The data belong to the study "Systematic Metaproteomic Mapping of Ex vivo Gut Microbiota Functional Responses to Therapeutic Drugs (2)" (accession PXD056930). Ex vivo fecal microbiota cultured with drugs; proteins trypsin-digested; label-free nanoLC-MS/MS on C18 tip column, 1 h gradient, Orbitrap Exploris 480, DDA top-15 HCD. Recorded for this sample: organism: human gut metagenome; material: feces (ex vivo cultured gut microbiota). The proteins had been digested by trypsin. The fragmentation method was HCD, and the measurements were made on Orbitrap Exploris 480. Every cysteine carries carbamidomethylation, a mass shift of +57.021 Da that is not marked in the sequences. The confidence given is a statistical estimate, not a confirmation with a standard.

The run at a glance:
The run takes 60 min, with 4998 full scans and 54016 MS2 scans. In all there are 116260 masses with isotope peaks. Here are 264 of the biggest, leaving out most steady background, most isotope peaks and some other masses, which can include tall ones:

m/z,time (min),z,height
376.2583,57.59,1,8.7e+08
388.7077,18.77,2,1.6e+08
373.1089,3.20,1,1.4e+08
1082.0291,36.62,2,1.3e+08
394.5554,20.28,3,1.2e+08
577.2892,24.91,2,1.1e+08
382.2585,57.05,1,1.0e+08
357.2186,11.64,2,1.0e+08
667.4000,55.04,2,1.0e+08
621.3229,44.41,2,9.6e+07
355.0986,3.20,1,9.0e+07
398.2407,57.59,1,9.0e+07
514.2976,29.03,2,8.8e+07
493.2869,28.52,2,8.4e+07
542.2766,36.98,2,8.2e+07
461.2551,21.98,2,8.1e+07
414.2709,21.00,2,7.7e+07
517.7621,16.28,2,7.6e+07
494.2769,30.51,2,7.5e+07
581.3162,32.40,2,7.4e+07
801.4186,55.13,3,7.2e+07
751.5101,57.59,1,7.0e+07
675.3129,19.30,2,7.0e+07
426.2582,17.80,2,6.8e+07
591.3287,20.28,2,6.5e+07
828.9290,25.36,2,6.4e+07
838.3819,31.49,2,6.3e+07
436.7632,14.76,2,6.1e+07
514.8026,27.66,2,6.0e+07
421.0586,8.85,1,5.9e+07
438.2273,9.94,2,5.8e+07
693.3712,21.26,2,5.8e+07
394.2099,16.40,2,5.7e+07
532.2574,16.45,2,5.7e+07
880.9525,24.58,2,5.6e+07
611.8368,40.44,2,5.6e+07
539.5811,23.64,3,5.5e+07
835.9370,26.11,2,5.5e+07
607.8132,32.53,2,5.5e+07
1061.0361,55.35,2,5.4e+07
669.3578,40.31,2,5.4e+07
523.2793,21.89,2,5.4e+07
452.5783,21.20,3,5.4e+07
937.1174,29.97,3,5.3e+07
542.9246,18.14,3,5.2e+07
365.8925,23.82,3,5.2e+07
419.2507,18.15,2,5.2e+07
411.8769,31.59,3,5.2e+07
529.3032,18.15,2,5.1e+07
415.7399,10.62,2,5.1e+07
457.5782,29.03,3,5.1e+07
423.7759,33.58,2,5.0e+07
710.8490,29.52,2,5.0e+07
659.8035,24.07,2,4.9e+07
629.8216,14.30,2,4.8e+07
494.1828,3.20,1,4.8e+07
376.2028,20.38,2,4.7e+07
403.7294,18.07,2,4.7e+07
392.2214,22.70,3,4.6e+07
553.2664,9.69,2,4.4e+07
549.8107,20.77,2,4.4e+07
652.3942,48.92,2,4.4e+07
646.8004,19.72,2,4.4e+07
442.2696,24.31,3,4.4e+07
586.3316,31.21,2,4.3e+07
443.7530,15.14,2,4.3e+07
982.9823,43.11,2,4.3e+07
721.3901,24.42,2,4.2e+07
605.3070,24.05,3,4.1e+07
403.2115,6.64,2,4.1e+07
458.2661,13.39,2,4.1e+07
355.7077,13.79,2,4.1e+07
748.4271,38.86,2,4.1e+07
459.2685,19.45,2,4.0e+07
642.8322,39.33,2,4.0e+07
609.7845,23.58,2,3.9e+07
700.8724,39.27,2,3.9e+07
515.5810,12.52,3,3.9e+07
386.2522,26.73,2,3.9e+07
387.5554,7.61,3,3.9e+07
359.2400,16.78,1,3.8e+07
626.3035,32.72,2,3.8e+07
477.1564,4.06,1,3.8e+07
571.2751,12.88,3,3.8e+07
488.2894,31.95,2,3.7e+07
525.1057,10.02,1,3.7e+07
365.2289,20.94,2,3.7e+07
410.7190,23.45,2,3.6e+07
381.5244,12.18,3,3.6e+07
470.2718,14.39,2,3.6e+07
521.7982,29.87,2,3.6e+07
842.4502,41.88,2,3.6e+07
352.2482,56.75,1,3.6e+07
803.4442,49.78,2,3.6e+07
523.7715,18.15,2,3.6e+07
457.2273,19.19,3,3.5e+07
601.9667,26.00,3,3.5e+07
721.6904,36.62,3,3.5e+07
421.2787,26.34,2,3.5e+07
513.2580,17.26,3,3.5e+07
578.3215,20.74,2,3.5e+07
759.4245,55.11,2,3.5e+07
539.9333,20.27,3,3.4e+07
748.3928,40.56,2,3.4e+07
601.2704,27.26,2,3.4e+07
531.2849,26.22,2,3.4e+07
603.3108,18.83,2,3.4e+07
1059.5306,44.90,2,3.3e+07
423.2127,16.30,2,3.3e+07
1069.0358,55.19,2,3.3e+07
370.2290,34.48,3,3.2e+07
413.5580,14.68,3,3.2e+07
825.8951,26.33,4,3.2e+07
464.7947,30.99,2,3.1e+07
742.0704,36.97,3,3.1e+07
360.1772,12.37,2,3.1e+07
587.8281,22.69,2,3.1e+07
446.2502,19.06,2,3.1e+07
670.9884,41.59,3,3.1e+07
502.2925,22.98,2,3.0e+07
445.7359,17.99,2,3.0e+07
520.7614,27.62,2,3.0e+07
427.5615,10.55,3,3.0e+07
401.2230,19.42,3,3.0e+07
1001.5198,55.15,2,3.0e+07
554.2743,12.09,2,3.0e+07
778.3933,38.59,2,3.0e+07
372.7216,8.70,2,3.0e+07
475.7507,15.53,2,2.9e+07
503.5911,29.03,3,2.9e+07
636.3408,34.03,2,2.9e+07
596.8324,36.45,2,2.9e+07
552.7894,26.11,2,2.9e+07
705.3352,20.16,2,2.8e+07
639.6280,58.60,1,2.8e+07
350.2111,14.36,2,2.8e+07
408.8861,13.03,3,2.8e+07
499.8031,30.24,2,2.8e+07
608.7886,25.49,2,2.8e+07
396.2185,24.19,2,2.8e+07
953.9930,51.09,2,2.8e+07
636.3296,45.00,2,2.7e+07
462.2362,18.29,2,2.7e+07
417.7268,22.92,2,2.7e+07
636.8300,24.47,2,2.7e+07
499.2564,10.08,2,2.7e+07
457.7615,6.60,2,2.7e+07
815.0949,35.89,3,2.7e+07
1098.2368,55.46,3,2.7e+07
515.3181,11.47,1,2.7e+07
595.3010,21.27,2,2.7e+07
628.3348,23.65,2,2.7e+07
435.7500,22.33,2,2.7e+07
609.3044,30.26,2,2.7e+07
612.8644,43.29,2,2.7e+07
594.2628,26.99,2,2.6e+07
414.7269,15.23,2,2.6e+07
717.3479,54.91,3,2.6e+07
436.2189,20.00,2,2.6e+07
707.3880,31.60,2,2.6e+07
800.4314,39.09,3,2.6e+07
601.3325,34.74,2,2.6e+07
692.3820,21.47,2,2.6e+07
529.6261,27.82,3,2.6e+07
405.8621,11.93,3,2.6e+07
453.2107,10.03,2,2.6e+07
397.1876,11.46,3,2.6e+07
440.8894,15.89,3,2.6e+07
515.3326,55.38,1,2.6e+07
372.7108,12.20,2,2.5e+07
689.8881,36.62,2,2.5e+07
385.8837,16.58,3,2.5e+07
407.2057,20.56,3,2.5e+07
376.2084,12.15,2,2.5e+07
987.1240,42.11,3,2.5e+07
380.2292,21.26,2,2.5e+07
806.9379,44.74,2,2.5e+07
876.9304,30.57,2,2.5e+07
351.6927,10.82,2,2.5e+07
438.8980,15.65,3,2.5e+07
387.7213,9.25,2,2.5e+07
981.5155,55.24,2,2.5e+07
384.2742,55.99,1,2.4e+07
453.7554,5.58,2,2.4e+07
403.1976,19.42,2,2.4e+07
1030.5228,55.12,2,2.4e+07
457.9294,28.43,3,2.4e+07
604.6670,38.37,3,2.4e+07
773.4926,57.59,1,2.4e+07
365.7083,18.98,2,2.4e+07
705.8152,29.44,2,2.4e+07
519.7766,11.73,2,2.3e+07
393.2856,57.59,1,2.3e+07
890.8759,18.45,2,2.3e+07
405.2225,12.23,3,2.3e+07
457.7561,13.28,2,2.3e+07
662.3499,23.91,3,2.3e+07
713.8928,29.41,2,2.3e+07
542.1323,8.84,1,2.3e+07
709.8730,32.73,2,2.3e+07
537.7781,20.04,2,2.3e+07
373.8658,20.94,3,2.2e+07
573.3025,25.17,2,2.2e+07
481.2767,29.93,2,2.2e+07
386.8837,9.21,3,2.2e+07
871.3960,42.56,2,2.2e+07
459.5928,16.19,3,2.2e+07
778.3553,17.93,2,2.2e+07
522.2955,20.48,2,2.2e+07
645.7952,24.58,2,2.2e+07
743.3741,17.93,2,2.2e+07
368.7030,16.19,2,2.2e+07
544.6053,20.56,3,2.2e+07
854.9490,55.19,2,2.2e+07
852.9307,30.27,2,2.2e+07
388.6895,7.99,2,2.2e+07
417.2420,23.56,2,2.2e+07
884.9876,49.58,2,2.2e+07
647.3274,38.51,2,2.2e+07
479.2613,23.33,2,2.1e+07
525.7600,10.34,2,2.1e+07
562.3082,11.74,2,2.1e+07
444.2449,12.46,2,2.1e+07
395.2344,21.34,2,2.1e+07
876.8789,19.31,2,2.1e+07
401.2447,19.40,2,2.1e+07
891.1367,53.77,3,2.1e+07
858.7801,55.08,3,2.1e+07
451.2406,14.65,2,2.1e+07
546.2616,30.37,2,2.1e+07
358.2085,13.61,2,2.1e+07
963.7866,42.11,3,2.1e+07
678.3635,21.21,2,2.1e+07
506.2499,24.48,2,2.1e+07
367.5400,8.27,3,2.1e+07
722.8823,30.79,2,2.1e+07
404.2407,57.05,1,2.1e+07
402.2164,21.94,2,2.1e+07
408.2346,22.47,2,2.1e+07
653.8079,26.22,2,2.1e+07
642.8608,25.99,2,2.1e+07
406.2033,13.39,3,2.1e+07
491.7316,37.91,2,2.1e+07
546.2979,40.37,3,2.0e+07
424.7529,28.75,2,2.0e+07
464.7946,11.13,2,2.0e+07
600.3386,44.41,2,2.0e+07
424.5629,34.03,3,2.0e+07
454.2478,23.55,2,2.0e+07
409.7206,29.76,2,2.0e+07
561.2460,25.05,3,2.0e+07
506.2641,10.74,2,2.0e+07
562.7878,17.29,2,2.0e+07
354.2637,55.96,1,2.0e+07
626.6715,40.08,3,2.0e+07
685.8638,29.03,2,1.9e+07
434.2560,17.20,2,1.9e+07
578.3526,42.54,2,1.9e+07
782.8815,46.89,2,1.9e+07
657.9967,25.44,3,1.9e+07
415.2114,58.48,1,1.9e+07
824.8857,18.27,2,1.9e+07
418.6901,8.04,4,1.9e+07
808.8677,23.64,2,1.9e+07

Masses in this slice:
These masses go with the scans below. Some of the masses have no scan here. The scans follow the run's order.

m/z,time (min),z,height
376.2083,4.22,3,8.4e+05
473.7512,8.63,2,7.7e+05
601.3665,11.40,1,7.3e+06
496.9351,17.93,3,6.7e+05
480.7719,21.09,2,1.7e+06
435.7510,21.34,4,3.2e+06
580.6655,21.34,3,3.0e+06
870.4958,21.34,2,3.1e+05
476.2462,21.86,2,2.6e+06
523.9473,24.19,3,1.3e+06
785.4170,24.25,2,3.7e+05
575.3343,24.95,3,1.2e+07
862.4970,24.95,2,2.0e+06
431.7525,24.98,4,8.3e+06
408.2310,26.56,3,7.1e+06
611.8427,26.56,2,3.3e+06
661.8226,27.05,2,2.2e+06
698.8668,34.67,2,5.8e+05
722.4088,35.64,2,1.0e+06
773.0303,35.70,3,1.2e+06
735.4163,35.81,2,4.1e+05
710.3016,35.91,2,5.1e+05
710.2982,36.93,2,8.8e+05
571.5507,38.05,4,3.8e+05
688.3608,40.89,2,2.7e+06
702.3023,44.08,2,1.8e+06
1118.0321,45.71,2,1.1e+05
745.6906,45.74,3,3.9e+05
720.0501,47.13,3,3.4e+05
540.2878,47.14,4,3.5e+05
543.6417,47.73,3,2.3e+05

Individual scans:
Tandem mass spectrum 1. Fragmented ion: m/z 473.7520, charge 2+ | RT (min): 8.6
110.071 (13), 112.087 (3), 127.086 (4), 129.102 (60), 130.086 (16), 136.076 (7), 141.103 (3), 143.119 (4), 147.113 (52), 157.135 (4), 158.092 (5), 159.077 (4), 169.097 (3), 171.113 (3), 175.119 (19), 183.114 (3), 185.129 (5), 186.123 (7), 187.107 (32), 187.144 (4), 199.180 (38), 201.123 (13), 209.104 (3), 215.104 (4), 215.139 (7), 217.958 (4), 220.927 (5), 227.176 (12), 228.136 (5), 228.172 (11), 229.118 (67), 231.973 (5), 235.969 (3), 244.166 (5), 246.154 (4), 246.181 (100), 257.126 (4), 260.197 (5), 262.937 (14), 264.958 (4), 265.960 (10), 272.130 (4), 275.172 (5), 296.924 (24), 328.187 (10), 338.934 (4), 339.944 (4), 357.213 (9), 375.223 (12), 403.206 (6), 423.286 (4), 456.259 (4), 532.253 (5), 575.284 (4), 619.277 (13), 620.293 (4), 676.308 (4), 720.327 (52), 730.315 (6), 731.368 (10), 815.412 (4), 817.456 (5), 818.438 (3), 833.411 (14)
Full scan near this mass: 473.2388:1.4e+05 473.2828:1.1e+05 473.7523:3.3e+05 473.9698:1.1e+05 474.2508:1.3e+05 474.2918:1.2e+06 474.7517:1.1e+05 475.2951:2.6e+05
Annotation: y1 175.12, y3 403.21, y4 532.25, y5 619.28, y6 720.33, y7 833.41, b2 227.18, y1-NH3 158.09, a2 199.18, Imm-R-NH3 112.09
Best candidate: ILTSENNR, probability 99%

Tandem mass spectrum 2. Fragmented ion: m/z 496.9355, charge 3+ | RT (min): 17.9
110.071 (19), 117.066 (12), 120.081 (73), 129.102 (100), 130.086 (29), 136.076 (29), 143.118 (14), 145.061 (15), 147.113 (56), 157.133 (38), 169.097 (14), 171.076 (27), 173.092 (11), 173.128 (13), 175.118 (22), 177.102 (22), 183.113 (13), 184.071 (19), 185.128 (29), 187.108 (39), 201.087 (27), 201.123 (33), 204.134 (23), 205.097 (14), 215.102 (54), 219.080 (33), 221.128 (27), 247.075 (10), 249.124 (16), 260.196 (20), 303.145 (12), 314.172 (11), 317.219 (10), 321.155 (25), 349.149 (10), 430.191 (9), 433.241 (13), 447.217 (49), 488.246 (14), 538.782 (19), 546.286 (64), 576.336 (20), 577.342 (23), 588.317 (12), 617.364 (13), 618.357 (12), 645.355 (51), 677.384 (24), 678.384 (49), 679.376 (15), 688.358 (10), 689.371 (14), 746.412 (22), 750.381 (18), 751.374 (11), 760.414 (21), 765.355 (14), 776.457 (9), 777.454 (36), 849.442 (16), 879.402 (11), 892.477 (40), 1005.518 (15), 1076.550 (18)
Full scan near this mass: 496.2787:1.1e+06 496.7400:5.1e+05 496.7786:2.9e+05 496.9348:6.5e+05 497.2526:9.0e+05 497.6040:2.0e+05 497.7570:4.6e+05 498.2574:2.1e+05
Annotation: y1 147.11, y2 260.20, y10 1005.52, y11 1076.55, y11 2+ 538.78, y12 2+ 588.32, y14 2+ 688.36, b2 185.13, b3 314.17, y1-H2O 129.10, y1-NH3 130.09, a2 157.13
Best candidate: IAEVAGSDKASAELK, probability 99%
Apparently also in the isolation window: GSGFVVGNEK [z=2] - b2 145.06, b4 349.15, y4 447.22, y5 546.29, y6 645.36, y8 849.44

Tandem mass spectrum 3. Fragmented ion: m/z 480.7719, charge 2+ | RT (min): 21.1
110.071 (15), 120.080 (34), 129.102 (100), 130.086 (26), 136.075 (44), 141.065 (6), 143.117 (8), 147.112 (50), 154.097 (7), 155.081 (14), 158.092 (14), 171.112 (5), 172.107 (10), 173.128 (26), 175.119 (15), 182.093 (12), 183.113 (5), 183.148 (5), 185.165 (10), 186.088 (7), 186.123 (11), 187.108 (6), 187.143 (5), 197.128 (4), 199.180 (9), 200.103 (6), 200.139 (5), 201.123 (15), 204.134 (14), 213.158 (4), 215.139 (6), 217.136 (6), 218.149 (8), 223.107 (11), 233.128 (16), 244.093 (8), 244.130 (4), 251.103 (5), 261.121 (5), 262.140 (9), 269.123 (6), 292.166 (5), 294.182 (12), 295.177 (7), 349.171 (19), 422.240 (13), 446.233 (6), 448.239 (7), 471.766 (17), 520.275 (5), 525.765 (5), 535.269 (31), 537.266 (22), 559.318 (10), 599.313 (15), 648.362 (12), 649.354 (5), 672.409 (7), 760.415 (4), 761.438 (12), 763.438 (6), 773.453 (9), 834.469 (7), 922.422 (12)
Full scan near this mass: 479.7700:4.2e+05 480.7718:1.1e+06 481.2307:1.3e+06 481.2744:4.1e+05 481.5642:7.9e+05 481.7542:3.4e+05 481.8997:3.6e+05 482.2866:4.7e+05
Annotation: y1 147.11, y2 262.14, y3 349.17, y4 448.24, y5 535.27, y6 648.36, y7 761.44, b2 200.10, y1-H2O 129.10, y1-NH3 130.09, y2-H2O 244.13, b2-H2O 182.09, b3-H2O 295.18, a2 172.11, p-H2O 2+ 471.77
Best candidate: QALISVSDK, probability 99%

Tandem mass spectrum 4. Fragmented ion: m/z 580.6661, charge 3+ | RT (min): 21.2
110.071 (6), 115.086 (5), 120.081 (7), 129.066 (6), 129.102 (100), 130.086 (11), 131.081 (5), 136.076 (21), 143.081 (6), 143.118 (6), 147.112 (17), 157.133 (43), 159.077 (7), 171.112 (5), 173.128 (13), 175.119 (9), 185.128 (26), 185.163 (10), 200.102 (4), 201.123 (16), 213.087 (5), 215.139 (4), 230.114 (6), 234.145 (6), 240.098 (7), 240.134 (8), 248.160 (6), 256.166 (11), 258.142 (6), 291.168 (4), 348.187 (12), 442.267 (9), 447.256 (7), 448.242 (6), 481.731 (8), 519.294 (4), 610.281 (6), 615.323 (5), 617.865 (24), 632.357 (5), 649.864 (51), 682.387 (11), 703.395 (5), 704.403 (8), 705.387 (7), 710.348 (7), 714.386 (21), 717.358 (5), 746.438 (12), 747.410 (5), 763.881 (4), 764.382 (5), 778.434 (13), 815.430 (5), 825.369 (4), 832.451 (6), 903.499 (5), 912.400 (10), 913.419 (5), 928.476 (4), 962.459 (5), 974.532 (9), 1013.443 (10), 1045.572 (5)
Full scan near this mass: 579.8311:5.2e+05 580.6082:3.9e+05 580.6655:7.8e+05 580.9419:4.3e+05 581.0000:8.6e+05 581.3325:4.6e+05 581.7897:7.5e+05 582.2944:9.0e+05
Annotation: y1 147.11, y2 234.15, y3 291.17, y4 348.19, y5 447.26, y10 974.53, y13 2+ 649.86, y14 2+ 714.39, y15 2+ 778.43, y15 3+ 519.29, b2 185.13, b4 442.27, y1-H2O 129.10, y1-NH3 130.09, y13-CH4SO 2+ 617.87, y14-CH4SO 2+ 682.39, y14-H2O 2+ 705.39, y15-CH4SO 2+ 746.44, a2 157.13
Best candidate: ALKEPARPM(ox)VAIVGGSK, probability 99%

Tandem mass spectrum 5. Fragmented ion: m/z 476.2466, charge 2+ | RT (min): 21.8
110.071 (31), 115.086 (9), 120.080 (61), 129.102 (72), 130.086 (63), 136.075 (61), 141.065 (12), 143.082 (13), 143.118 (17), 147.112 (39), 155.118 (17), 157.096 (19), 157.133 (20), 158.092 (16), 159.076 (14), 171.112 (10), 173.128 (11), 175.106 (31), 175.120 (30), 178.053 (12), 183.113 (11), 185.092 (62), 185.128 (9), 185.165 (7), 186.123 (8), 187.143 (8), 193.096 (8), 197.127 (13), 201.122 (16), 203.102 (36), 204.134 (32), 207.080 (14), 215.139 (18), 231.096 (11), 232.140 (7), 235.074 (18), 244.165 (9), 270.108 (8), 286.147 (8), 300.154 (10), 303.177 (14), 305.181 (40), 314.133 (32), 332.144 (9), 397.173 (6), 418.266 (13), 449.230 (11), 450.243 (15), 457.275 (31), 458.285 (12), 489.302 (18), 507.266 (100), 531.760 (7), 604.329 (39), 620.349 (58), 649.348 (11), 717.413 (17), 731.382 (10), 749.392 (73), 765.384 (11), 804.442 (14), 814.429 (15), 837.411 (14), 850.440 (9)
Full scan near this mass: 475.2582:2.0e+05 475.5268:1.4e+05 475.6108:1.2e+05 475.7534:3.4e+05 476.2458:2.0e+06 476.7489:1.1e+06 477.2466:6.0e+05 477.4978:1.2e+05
Annotation: y1 175.12, y2 232.14, y3 303.18, y4 450.24, y5 507.27, y6 620.35, y7 749.39, y8 850.44, b2 203.10, b3 332.14, y1-NH3 158.09, y3-NH3 286.15, y7-H2O 731.38, b2-H2O 185.09, b3-H2O 314.13, a2 175.11, int. EIG 300.15, Imm-F 120.08
Best candidate: TTEIGFAGR, probability 99%

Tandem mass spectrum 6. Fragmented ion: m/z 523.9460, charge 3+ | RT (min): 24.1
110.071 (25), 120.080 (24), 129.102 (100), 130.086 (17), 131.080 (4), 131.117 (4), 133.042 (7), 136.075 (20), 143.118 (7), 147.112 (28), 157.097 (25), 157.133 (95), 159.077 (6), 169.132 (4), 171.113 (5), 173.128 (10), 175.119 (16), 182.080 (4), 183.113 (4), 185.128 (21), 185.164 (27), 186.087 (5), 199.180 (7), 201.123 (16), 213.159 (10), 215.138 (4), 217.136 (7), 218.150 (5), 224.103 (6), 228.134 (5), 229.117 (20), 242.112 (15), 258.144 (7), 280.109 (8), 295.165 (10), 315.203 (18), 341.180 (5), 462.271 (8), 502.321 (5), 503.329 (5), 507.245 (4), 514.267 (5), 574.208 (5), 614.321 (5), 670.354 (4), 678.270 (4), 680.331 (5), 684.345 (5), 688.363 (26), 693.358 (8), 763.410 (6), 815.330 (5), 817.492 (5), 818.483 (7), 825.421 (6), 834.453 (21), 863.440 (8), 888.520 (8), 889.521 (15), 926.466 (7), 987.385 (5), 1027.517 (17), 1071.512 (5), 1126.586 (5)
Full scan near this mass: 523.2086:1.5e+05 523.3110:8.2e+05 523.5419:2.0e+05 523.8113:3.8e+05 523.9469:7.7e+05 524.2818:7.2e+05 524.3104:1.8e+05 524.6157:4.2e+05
Annotation: y1 147.11, y2 218.15, y3 315.20, y4 462.27, y6 688.36, y7 825.42, y8 926.47, y9 1027.52, y9 2+ 514.27, y10 1126.59, y11 2+ 614.32, y13 2+ 693.36, b2 185.13, y1-H2O 129.10, y1-NH3 130.09, y2-NH3 201.12, y6-H2O 670.35, y13-H2O 2+ 684.35, a2 157.13, int. GT-CO 131.08, int. IG-CO 143.12, int. GT 159.08, int. IG 171.11, Imm-H 110.07, Imm-F 120.08
Best candidate: AIGTTVTTHPEFPAK, probability 99%

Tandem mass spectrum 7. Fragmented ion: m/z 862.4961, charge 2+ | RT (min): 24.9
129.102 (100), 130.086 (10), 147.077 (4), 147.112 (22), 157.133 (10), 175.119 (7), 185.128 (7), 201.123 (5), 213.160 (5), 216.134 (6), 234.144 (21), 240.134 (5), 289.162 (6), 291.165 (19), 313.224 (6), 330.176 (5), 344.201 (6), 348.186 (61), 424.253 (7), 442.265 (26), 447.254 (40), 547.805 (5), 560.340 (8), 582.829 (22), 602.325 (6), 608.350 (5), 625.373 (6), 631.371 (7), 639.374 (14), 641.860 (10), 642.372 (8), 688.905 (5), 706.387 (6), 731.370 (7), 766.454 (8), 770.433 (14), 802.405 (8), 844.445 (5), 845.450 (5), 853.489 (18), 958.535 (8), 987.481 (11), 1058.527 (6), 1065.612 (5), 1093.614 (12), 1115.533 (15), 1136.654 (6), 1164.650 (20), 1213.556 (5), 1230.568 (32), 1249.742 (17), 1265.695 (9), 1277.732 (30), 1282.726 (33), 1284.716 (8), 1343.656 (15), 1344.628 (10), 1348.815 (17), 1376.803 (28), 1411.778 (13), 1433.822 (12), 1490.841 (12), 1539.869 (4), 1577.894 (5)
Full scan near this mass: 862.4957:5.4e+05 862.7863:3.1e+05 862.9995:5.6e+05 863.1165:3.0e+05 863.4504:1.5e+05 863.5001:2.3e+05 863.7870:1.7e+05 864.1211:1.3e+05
Compared with scan 4, this peptide measures about 16.00 Da lighter. The peaks in common include scan 4's b2, b4, y1, y2, y3, y4 and y5. Shifted by that mass, divided by the ion's charge: that scan's y10 to 958.54, y13 2+ to 641.86, y14 2+ to 706.39, y15 2+ to 770.43.
Annotation: y1 147.11, y2 234.14, y3 291.17, y4 348.19, y5 447.25, y6 560.34, y7 631.37, y10 958.54, y13 1282.73, y13 2+ 641.86, y14 1411.78, y14 2+ 706.39, y15 1539.87, y15 2+ 770.43, b2 185.13, b3 313.22, b4 442.27, b7 766.45, b10 1093.61, b11 1164.65, b11 2+ 582.83, b12 1277.73, b12 2+ 639.37, b13 1376.80, b13 2+ 688.91, b14 1433.82, b15 1490.84, y1-H2O 129.10, y1-NH3 130.09, y2-H2O 216.13, y4-H2O 330.18, y13-NH3 1265.70, b4-H2O 424.25, a2 157.13, a11 1136.65, a12 1249.74, a13 1348.82, p-H2O 2+ 853.49, int. IV 213.16
Best candidate: ALKEPARPMVAIVGGSK, probability 99%
Apparently also in the isolation window: KVEVTKENTTIIDGAGQAEAIENR [z=3] - y1 175.12, y2 289.16, y5 602.33, y6 731.37, y7 802.41, y9 987.48, y11 1115.53, y12 1230.57, y13 1343.66

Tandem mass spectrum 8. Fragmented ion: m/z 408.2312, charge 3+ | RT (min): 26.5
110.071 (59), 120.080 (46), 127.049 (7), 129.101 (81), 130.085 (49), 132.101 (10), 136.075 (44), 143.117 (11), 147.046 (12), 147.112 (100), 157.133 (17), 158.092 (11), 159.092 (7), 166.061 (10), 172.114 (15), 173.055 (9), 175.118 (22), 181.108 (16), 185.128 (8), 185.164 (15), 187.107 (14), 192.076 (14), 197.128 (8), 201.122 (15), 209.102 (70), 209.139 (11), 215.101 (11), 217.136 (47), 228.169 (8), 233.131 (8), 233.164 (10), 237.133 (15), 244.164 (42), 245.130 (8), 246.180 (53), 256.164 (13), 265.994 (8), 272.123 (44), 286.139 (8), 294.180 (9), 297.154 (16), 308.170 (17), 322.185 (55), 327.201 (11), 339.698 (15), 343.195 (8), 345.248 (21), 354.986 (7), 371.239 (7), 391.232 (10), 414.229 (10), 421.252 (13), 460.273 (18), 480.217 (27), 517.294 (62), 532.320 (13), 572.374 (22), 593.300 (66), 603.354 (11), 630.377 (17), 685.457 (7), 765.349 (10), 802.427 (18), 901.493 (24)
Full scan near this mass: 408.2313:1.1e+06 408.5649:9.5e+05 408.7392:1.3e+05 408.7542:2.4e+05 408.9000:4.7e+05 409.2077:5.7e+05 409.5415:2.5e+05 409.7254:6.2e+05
Annotation: y1 147.11, y2 246.18, y3 345.25, y4 460.27, y5 517.29, y6 630.38, y8 802.43, y9 901.49, b2 185.13, b3 322.19, b4 421.25, b6 593.30, b6 2+ 297.15, y1-H2O 129.10, y1-NH3 130.09, y2-H2O 228.17, a2 157.13, int. GD 173.06, int. AH-CO 181.11, int. DV-CO 187.11, int. AH 209.10, int. HV-CO 209.14, int. DV 215.10, int. HV 237.13, int. VGD 272.12, int. GDL 286.14, int. AHV 308.17, Imm-H 110.07
Best candidate: IAHVGDLGDVVK, probability 99%

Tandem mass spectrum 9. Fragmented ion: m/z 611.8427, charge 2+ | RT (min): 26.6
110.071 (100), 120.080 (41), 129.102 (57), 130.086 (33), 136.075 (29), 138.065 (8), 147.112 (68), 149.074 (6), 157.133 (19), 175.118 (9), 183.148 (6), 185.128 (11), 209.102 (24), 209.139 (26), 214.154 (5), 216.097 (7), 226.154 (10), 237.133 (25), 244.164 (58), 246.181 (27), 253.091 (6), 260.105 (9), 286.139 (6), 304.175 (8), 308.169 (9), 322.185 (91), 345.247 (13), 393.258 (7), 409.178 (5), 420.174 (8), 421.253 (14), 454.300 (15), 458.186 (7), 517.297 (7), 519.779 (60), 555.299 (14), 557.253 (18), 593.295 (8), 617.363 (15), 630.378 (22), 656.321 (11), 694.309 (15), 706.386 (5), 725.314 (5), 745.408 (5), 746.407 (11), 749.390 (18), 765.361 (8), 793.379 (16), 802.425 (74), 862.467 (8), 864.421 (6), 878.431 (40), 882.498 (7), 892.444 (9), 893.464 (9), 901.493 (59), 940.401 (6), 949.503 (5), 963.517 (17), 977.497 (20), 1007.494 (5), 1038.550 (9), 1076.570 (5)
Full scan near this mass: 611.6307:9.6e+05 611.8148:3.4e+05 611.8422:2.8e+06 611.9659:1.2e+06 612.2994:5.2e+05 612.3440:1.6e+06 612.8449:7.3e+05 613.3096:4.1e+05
The same neutral mass as scan 8, at another charge and at about the same time. The peaks in common include scan 8's b6, y1, y2, y3, y5, y6, y8 and y9.
Annotation: y1 147.11, y2 246.18, y3 345.25, y5 517.30, y6 630.38, y7 745.41, y8 802.43, y9 901.49, y10 1038.55, y10 2+ 519.78, y11 2+ 555.30, b2 185.13, b3 322.19, b4 421.25, b6 593.30, b7 706.39, b9 878.43, b10 977.50, b11 1076.57, y1-H2O 129.10, y1-NH3 130.09, b3-H2O 304.18, a2 157.13, a4 393.26, a10 949.50, int. AH 209.10, int. HV-CO 209.14, int. HV 237.13, int. GDL 286.14, int. AHV 308.17, int. HVGD 409.18, Imm-H 110.07
Best candidate: IAHVGDLGDVVK, probability 99%
Apparently also in the isolation window: TKDHDGATNFEYPLPK [z=3] - y2 244.16, y4 454.30, y5 617.36, b7 725.31, y6 746.41, b9 940.40

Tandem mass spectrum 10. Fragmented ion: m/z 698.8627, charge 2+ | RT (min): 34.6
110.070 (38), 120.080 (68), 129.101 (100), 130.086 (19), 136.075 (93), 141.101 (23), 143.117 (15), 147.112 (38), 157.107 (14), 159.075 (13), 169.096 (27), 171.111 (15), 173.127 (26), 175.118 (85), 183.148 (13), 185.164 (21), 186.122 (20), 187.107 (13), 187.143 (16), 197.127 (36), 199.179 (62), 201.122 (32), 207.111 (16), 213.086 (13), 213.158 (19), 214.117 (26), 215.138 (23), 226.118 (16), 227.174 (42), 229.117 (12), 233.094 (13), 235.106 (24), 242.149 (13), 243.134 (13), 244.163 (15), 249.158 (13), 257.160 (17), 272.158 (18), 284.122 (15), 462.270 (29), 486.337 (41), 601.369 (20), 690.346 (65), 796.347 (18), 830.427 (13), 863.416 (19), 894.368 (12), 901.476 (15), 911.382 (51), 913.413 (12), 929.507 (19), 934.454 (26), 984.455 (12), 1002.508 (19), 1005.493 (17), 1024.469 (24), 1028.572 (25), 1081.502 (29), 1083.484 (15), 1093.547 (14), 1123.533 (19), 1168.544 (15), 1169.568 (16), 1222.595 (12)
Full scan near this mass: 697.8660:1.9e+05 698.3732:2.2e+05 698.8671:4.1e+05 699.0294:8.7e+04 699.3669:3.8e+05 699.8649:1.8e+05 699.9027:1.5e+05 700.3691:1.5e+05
Annotation: y1 175.12, y4 486.34, y5 601.37, y9 1093.55, b7 911.38, b8 1024.47, b9 1123.53, b10 1222.60, y1-H2O 157.11, y2-NH3 257.16, b7-NH3 894.37, p-NH3 2+ 690.35, Imm-F 120.08
Best candidate: RFFETDDLVVR, probability 99%
Apparently also in the isolation window: ILYAASEANPFAK [z=2] - y1 147.11, b2 227.17, y4 462.27, y8 863.42, y9 934.45, y10 1005.49

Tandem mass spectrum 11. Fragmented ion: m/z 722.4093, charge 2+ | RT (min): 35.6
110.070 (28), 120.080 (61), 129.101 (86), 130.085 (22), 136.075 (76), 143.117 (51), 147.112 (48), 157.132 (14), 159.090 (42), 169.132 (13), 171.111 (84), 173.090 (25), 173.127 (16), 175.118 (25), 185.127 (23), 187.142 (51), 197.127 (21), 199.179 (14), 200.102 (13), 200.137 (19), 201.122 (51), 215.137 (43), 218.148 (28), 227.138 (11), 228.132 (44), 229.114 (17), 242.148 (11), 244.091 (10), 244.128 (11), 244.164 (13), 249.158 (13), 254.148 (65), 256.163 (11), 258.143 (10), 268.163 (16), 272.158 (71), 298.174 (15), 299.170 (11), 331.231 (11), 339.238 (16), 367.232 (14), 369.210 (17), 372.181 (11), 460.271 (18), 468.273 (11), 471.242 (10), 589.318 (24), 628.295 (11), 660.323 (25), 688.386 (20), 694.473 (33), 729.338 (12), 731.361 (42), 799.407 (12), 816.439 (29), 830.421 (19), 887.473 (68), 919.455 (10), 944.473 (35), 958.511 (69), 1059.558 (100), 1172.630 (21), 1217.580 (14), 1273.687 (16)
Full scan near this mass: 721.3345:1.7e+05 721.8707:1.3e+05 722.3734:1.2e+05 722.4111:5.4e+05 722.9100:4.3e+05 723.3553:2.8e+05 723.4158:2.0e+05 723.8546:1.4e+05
Annotation: y1 147.11, y2 218.15, y3 331.23, y4 460.27, y5 589.32, y6 688.39, y7 816.44, y8 887.47, y9 958.51, y10 1059.56, y11 1172.63, y12 1273.69, b2 171.11, b3 272.16, y1-H2O 129.10, y1-NH3 130.09, y2-H2O 200.14, y2-NH3 201.12, y7-NH3 799.41, y9-NH3 2+ 471.24, b3-H2O 254.15, b4-H2O 367.23, b5-H2O 468.27, a2 143.12, a3 244.16, int. IA-CO 157.13, int. AT 173.09, int. IA 185.13, int. TL-CO 187.14, int. TL-H2O 197.13, int. AQ 200.10, int. TL 215.14, int. QV 228.13, int. VE 229.11, int. TAA 244.13, int. AQV 299.17
Best candidate: VATLTAAQVEEIAK, probability 99%

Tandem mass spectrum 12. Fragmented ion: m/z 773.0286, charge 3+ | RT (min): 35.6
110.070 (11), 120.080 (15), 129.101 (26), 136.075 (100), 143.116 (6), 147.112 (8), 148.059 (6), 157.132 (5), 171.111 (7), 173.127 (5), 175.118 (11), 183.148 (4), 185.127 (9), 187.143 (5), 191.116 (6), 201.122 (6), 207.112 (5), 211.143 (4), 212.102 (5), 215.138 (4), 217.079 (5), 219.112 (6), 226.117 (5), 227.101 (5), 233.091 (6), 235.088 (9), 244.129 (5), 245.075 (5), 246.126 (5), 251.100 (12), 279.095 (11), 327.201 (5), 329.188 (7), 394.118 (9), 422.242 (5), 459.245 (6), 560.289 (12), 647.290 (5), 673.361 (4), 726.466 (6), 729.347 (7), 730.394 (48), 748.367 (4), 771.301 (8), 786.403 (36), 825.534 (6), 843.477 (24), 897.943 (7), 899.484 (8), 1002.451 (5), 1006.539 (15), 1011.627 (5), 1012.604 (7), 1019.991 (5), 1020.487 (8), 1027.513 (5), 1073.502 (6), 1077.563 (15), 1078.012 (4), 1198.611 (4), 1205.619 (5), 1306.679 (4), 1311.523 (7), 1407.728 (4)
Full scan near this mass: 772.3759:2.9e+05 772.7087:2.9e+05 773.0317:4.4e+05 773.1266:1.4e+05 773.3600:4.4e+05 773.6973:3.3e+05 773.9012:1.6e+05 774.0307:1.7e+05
Annotation: nothing assigned
Best candidate: no peptide assigned

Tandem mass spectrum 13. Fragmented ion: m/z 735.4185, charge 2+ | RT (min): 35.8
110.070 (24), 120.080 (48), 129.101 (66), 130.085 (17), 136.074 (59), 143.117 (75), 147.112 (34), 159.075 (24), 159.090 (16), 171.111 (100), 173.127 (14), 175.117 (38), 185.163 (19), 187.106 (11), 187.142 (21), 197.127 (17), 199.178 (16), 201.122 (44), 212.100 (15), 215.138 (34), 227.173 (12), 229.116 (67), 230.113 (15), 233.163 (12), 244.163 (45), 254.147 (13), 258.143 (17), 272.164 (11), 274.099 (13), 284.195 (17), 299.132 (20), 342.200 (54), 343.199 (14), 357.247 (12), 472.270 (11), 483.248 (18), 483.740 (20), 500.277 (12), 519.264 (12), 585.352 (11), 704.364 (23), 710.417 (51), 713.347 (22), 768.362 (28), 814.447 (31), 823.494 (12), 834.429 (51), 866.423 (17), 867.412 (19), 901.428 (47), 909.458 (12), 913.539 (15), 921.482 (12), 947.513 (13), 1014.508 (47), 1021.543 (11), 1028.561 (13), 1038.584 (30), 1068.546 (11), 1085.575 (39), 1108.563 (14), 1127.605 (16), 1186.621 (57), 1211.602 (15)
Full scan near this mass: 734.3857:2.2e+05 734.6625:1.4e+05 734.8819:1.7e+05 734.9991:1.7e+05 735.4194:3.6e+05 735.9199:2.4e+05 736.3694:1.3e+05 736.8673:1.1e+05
Annotation: y1 147.11, y2 244.16, y3 357.25, y4 472.27, y5 585.35, y9 1028.56, y10 1085.58, y11 1186.62, b2 171.11, b3 284.20, y1-H2O 129.10, y1-NH3 130.09, y10-NH3 1068.55, a2 143.12, int. TGD 274.10, int. IDL 342.20
Best candidate: AVITGDVTQIDLPK, probability 90%

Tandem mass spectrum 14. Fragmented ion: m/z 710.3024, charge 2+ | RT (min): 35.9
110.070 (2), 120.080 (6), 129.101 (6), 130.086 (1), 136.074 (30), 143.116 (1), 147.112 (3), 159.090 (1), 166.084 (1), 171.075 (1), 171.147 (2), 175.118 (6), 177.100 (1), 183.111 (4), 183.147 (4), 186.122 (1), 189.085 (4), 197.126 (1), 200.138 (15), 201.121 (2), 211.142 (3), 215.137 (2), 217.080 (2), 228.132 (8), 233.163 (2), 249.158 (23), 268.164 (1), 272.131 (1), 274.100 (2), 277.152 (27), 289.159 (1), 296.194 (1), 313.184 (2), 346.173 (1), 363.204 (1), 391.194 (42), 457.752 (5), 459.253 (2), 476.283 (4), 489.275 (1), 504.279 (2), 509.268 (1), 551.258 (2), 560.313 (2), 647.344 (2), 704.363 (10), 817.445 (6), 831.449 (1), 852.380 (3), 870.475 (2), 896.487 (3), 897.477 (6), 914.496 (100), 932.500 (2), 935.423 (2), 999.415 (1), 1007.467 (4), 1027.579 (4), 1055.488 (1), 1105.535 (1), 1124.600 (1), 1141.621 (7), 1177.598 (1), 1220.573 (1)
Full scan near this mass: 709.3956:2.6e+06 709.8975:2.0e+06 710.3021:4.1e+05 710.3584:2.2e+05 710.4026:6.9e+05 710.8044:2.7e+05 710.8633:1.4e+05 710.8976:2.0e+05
Annotation: y1 147.11, y4 551.26, y7 852.38, y8 999.42, b2 217.08, b3 274.10, y1-H2O 129.10, y1-NH3 130.09, y8-CH4SO 935.42, a2 189.09, Imm-F 120.08, Imm-W 159.09
Best candidate: SEGFM(ox)SDVSWMK, probability 90%
Apparently also in the isolation window: YLNIPLGSATVNR [z=2] - y1 175.12, b2 277.15, y2 289.16, b3 391.19, y4 489.28, b4 504.28, y6 647.34, y7 704.36, y8 817.45, y9 914.50, y10 1027.58, y11 1141.62

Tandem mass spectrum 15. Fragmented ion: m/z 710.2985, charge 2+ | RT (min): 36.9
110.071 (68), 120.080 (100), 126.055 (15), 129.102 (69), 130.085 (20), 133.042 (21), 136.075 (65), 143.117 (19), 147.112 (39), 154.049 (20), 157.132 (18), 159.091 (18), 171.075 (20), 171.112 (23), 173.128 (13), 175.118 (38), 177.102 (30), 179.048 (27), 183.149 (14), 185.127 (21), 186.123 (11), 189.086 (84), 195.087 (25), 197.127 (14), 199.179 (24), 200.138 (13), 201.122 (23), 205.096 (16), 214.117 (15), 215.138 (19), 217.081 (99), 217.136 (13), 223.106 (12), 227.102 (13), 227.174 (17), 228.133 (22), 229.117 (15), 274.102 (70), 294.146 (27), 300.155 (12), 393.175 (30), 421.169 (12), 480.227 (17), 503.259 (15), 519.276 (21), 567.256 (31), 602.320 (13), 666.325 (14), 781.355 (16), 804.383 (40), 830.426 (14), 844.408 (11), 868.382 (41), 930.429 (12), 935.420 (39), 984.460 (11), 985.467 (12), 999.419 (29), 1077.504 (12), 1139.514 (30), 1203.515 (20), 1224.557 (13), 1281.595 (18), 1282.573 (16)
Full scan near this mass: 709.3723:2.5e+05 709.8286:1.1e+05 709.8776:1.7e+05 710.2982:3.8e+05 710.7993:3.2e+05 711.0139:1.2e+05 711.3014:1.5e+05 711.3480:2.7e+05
Same precursor as scan 14. A modification may sit on another residue here, which would move the fragments between the two sites. The peaks in common include that scan's b2, b3, y1 and y8.
Annotation: y1 147.11, y2 294.15, y3 480.23, y4 567.26, y5 666.33, y6 781.36, y7 868.38, y8 999.42, y10 1203.52, b2 217.08, b3 274.10, b4 421.17, y1-H2O 129.10, y1-NH3 130.09, y4-CH4SO 503.26, y7-CH4SO 804.38, y8-CH4SO 935.42, y10-CH4SO 1139.51, a2 189.09, a4 393.18, Imm-F 120.08, Imm-W 159.09
Best candidate: SEGFMSDVSWM(ox)K, probability 99%

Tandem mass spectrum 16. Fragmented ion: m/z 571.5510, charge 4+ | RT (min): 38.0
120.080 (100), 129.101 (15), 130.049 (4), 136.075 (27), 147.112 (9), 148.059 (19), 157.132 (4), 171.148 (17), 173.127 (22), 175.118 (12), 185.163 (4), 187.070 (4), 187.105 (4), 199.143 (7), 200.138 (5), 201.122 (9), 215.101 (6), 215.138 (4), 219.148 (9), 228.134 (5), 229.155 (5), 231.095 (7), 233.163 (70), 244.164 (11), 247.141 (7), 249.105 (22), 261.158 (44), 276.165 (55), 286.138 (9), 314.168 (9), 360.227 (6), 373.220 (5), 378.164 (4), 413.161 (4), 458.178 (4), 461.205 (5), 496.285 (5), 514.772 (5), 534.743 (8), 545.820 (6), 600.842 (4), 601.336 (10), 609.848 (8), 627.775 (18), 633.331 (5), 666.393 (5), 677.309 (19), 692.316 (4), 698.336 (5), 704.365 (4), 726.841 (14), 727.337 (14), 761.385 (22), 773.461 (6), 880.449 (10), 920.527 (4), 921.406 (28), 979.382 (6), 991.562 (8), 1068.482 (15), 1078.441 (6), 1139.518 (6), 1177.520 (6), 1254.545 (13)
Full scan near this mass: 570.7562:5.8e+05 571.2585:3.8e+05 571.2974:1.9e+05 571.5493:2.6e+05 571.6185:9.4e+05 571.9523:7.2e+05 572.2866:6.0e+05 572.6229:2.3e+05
Annotation: y1 175.12, y2 276.17, y3 373.22, y7 773.46, y8 920.53, y9 991.56, y9 2+ 496.29, y10 2+ 545.82, y11 2+ 609.85, y12 2+ 666.39, b2 201.12, y11-H2O 2+ 600.84, y11-NH3 2+ 601.34, a2 173.13, Imm-F 120.08, Imm-Y 136.08
Best candidate: TVETDGYNAIQVAFGSKKPTR at M+1, probability 98%

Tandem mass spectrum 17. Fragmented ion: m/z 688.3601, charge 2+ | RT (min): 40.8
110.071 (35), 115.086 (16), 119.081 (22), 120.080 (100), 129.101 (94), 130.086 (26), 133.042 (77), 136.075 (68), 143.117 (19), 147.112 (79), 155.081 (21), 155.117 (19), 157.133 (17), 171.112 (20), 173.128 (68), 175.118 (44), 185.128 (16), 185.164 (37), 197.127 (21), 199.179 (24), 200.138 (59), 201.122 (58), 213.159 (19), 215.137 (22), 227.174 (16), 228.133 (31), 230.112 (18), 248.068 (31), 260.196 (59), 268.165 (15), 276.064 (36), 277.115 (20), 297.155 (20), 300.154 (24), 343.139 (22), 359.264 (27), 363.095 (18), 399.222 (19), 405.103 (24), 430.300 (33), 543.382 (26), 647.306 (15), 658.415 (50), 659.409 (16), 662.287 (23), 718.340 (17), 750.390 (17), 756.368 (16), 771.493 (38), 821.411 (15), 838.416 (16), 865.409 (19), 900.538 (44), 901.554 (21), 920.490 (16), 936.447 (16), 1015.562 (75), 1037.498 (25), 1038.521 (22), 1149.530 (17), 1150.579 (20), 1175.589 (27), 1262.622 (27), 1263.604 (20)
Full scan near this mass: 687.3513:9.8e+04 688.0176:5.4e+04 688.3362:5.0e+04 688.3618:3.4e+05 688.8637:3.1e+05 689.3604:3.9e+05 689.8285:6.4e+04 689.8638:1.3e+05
Annotation: y1 147.11, y2 260.20, y3 359.26, y4 430.30, y5 543.38, y6 658.42, y7 771.49, y8 900.54, y9 1015.56, y10 1175.59, y11 1262.62, b2 201.12, y1-H2O 129.10, y1-NH3 130.09, b3-H2O 343.14, a2 173.13, int. DLA 300.15, int. SCD 363.10, int. DLAV 399.22, int. CDE 405.10, Imm-C(cam) 133.04
Best candidate: LSCDEIDLAVLK, probability 99%

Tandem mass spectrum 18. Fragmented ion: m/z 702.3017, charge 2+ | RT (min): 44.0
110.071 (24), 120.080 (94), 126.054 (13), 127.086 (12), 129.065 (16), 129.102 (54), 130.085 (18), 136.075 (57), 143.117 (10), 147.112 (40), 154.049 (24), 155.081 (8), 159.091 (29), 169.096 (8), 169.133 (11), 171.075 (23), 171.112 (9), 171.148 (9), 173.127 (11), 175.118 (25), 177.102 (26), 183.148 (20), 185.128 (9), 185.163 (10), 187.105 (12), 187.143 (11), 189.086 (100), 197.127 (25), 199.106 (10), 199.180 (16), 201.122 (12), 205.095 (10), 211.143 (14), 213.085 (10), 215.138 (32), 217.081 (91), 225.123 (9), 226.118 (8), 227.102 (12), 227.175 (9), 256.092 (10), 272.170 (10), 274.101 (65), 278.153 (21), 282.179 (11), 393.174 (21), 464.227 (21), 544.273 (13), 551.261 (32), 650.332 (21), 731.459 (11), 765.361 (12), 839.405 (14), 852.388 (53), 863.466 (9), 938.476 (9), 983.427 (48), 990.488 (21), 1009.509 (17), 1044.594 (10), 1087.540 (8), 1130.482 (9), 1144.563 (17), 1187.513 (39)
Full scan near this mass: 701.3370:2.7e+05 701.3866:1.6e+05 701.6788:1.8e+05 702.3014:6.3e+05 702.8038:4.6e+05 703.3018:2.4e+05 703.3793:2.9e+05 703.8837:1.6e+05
Against scan 15, the neutral mass is about 15.99 Da lighter. The peaks in common include scan 15's b2, b3 and y1. Shifted by that mass: scan 15's y2 to 278.15, y3 to 464.23, y4 to 551.26, y5 to 650.33, y6 to 765.36.
Annotation: y1 147.11, y2 278.15, y3 464.23, y4 551.26, y5 650.33, y6 765.36, y7 852.39, y8 983.43, y9 1130.48, y10 1187.51, b2 217.08, b3 274.10, y1-H2O 129.10, y1-NH3 130.09, b3-H2O 256.09, a2 189.09, int. VS-H2O 169.10, int. GF-CO 177.10, int. VS 187.11, int. GF 205.10, Imm-F 120.08, Imm-W 159.09
Best candidate: SEGFMSDVSWMK, probability 99%

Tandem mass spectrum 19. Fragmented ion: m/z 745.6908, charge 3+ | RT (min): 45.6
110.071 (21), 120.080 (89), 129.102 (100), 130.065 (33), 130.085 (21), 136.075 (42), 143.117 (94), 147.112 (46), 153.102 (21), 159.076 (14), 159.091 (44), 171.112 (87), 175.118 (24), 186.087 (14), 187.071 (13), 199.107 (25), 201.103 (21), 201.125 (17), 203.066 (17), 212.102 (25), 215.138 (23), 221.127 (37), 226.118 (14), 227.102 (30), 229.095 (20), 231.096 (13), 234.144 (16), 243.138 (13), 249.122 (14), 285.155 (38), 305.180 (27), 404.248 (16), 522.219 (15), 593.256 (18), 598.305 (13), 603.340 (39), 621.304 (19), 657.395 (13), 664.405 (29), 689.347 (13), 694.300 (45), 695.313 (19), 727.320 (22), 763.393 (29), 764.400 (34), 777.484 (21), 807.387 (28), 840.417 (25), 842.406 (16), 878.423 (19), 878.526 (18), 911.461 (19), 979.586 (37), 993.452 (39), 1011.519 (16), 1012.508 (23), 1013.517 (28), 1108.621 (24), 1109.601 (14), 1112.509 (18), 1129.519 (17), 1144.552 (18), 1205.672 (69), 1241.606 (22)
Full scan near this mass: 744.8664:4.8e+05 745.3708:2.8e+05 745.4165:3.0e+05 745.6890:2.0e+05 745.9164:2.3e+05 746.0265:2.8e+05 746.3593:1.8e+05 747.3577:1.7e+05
Annotation: y1 147.11, y4 522.22, y5 593.26, y6 694.30, y7 807.39, y8 878.42, y9 993.45, b7 842.41, b10 1129.52, y1-H2O 129.10, y1-NH3 130.09, y2-NH3 2+ 130.07, b2-NH3 226.12, Imm-W 159.09
Best candidate: KNPNTWTETGLDALTADMEK, probability 90%

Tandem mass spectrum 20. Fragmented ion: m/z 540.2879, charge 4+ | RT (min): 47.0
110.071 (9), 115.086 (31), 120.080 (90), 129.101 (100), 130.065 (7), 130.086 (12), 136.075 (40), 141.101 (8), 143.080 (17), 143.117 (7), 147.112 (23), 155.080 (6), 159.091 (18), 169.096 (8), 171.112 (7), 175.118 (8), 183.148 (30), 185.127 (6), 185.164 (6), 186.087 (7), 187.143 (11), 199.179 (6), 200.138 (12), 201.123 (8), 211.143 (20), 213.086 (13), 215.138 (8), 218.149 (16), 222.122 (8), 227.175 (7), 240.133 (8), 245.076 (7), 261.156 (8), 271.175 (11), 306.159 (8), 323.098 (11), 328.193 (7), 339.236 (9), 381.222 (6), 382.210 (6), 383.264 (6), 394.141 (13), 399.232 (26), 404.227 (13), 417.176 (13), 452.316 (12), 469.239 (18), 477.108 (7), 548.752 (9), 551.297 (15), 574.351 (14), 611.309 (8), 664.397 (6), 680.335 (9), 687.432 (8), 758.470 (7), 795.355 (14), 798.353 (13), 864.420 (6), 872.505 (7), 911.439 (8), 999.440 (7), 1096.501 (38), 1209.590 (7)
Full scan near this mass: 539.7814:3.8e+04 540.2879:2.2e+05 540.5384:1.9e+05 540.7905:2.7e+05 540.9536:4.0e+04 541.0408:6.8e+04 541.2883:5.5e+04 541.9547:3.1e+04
Annotation: y1 147.11, y2 218.15, y3 404.23, y4 551.30, y5 680.34, y6 795.36, y8 999.44, y9 1096.50, y9 2+ 548.75, y10 1209.59, b2 143.08, b3 271.18, b4 399.23, b6 611.31, b6 2+ 306.16, y1-H2O 129.10, y1-NH3 130.09, y2-H2O 200.14, y2-NH3 201.12, b4-H2O 381.22, b4-NH3 382.21, b5-NH3 2+ 240.13, a2 115.09, int. PG 155.08, int. PI-CO 183.15, int. PI 211.14, int. PD 213.09, int. DE 245.08, int. AKQ 328.19, int. PIK 339.24, int. PGFD 417.18, int. KQPD 469.24, int. PDPIKL 664.40, Imm-F 120.08, Imm-W 159.09
Best candidate: AAKQPDPIKLPGFDEFWAK, probability 99%

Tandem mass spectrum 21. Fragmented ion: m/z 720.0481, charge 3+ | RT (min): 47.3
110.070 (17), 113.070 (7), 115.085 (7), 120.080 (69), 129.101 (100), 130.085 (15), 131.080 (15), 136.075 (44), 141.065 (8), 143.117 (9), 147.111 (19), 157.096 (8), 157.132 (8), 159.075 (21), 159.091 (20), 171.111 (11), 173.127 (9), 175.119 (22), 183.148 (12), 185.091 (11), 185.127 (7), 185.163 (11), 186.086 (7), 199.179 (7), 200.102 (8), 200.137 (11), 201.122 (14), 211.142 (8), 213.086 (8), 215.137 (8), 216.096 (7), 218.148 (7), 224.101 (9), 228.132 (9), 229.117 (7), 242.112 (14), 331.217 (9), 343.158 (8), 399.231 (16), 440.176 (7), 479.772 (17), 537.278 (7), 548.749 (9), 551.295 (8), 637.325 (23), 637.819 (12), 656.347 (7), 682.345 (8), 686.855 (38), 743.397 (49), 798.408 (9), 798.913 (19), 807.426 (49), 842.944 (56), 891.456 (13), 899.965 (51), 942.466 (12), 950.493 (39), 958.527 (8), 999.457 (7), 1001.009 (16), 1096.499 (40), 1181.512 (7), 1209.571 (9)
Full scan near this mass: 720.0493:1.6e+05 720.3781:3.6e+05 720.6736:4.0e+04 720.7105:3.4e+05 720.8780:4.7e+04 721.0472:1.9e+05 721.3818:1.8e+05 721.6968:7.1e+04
Same neutral mass as scan 20, in a different charge state and at about the same time. The peaks in common include that scan's b4, y1, y2, y4, y8, y9, y9 2+ and y10.
Annotation: y1 147.11, y2 218.15, y4 551.30, y8 999.46, y9 1096.50, y9 2+ 548.75, y10 1209.57, b4 399.23, y1-H2O 129.10, y1-NH3 130.09, y2-H2O 200.14, y2-NH3 201.12, a2 115.09, Imm-F 120.08, Imm-W 159.09
Best candidate: AAKQPDPIKLPGFDEFWAK, probability 90%

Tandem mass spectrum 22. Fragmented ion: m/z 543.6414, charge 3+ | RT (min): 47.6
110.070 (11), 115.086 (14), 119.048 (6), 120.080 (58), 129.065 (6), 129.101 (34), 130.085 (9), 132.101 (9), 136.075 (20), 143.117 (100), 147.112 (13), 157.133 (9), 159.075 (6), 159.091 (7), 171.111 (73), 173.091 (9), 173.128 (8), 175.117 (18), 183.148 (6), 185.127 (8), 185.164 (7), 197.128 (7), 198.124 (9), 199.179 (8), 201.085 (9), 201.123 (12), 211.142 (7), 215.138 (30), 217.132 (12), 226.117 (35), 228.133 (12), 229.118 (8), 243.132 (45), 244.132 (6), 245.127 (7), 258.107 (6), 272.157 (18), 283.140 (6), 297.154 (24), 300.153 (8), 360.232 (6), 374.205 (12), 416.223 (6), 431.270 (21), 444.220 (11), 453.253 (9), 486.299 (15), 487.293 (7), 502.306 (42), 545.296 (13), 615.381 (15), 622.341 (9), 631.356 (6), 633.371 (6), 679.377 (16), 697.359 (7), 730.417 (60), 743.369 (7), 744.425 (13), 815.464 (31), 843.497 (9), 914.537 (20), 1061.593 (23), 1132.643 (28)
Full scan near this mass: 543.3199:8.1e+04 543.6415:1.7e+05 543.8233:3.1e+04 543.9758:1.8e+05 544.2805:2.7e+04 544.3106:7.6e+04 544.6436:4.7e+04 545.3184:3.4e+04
Annotation: y1 147.11, y3 360.23, y4 431.27, y5 502.31, y6 615.38, y7 744.43, y8 815.46, y9 914.54, y10 1061.59, y11 1132.64, y13 2+ 679.38, y13 3+ 453.25, b2 171.11, b3 272.16, y1-H2O 129.10, y1-NH3 130.09, y12-NH3 2+ 622.34, b7-H2O 697.36, a2 143.12, int. AG 129.07, int. IA-CO 157.13, int. AE-CO 173.09, int. IA 185.13, int. IT-H2O 197.13, int. PQ-CO 198.12, int. AE 201.09, int. IT 215.14, int. PQ 226.12, int. EI 243.13, int. PQA 297.15, int. VAE 300.15, int. PQAF 444.22, Imm-F 120.08
Best candidate: GITPQAFVAEIAAGRK, probability 99%

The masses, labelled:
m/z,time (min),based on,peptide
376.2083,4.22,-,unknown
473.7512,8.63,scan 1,ILTSENNR
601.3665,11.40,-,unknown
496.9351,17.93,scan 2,IAEVAGSDKASAELK
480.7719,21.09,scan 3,QALISVSDK
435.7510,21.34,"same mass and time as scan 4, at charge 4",ALKEPARPM(ox)VAIVGGSK
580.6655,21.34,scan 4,ALKEPARPM(ox)VAIVGGSK
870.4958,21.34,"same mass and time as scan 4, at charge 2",ALKEPARPM(ox)VAIVGGSK
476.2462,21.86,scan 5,TTEIGFAGR
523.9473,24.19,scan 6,AIGTTVTTHPEFPAK
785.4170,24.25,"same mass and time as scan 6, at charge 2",AIGTTVTTHPEFPAK
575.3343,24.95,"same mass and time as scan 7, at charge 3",ALKEPARPMVAIVGGSK
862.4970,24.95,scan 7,ALKEPARPMVAIVGGSK
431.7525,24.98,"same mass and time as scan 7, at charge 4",ALKEPARPMVAIVGGSK
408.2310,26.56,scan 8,IAHVGDLGDVVK
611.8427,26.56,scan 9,IAHVGDLGDVVK
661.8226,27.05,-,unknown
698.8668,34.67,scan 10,RFFETDDLVVR
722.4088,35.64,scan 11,VATLTAAQVEEIAK
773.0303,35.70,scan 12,unknown
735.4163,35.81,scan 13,AVITGDVTQIDLPK
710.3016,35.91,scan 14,SEGFM(ox)SDVSWMK
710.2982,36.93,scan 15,SEGFMSDVSWM(ox)K
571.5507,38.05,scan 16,TVETDGYNAIQVAFGSKKPTR at M+1
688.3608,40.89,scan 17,LSCDEIDLAVLK
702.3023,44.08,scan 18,SEGFMSDVSWMK
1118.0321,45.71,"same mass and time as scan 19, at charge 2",KNPNTWTETGLDALTADMEK
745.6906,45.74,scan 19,KNPNTWTETGLDALTADMEK
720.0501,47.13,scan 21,AAKQPDPIKLPGFDEFWAK
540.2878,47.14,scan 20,AAKQPDPIKLPGFDEFWAK
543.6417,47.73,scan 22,GITPQAFVAEIAAGRK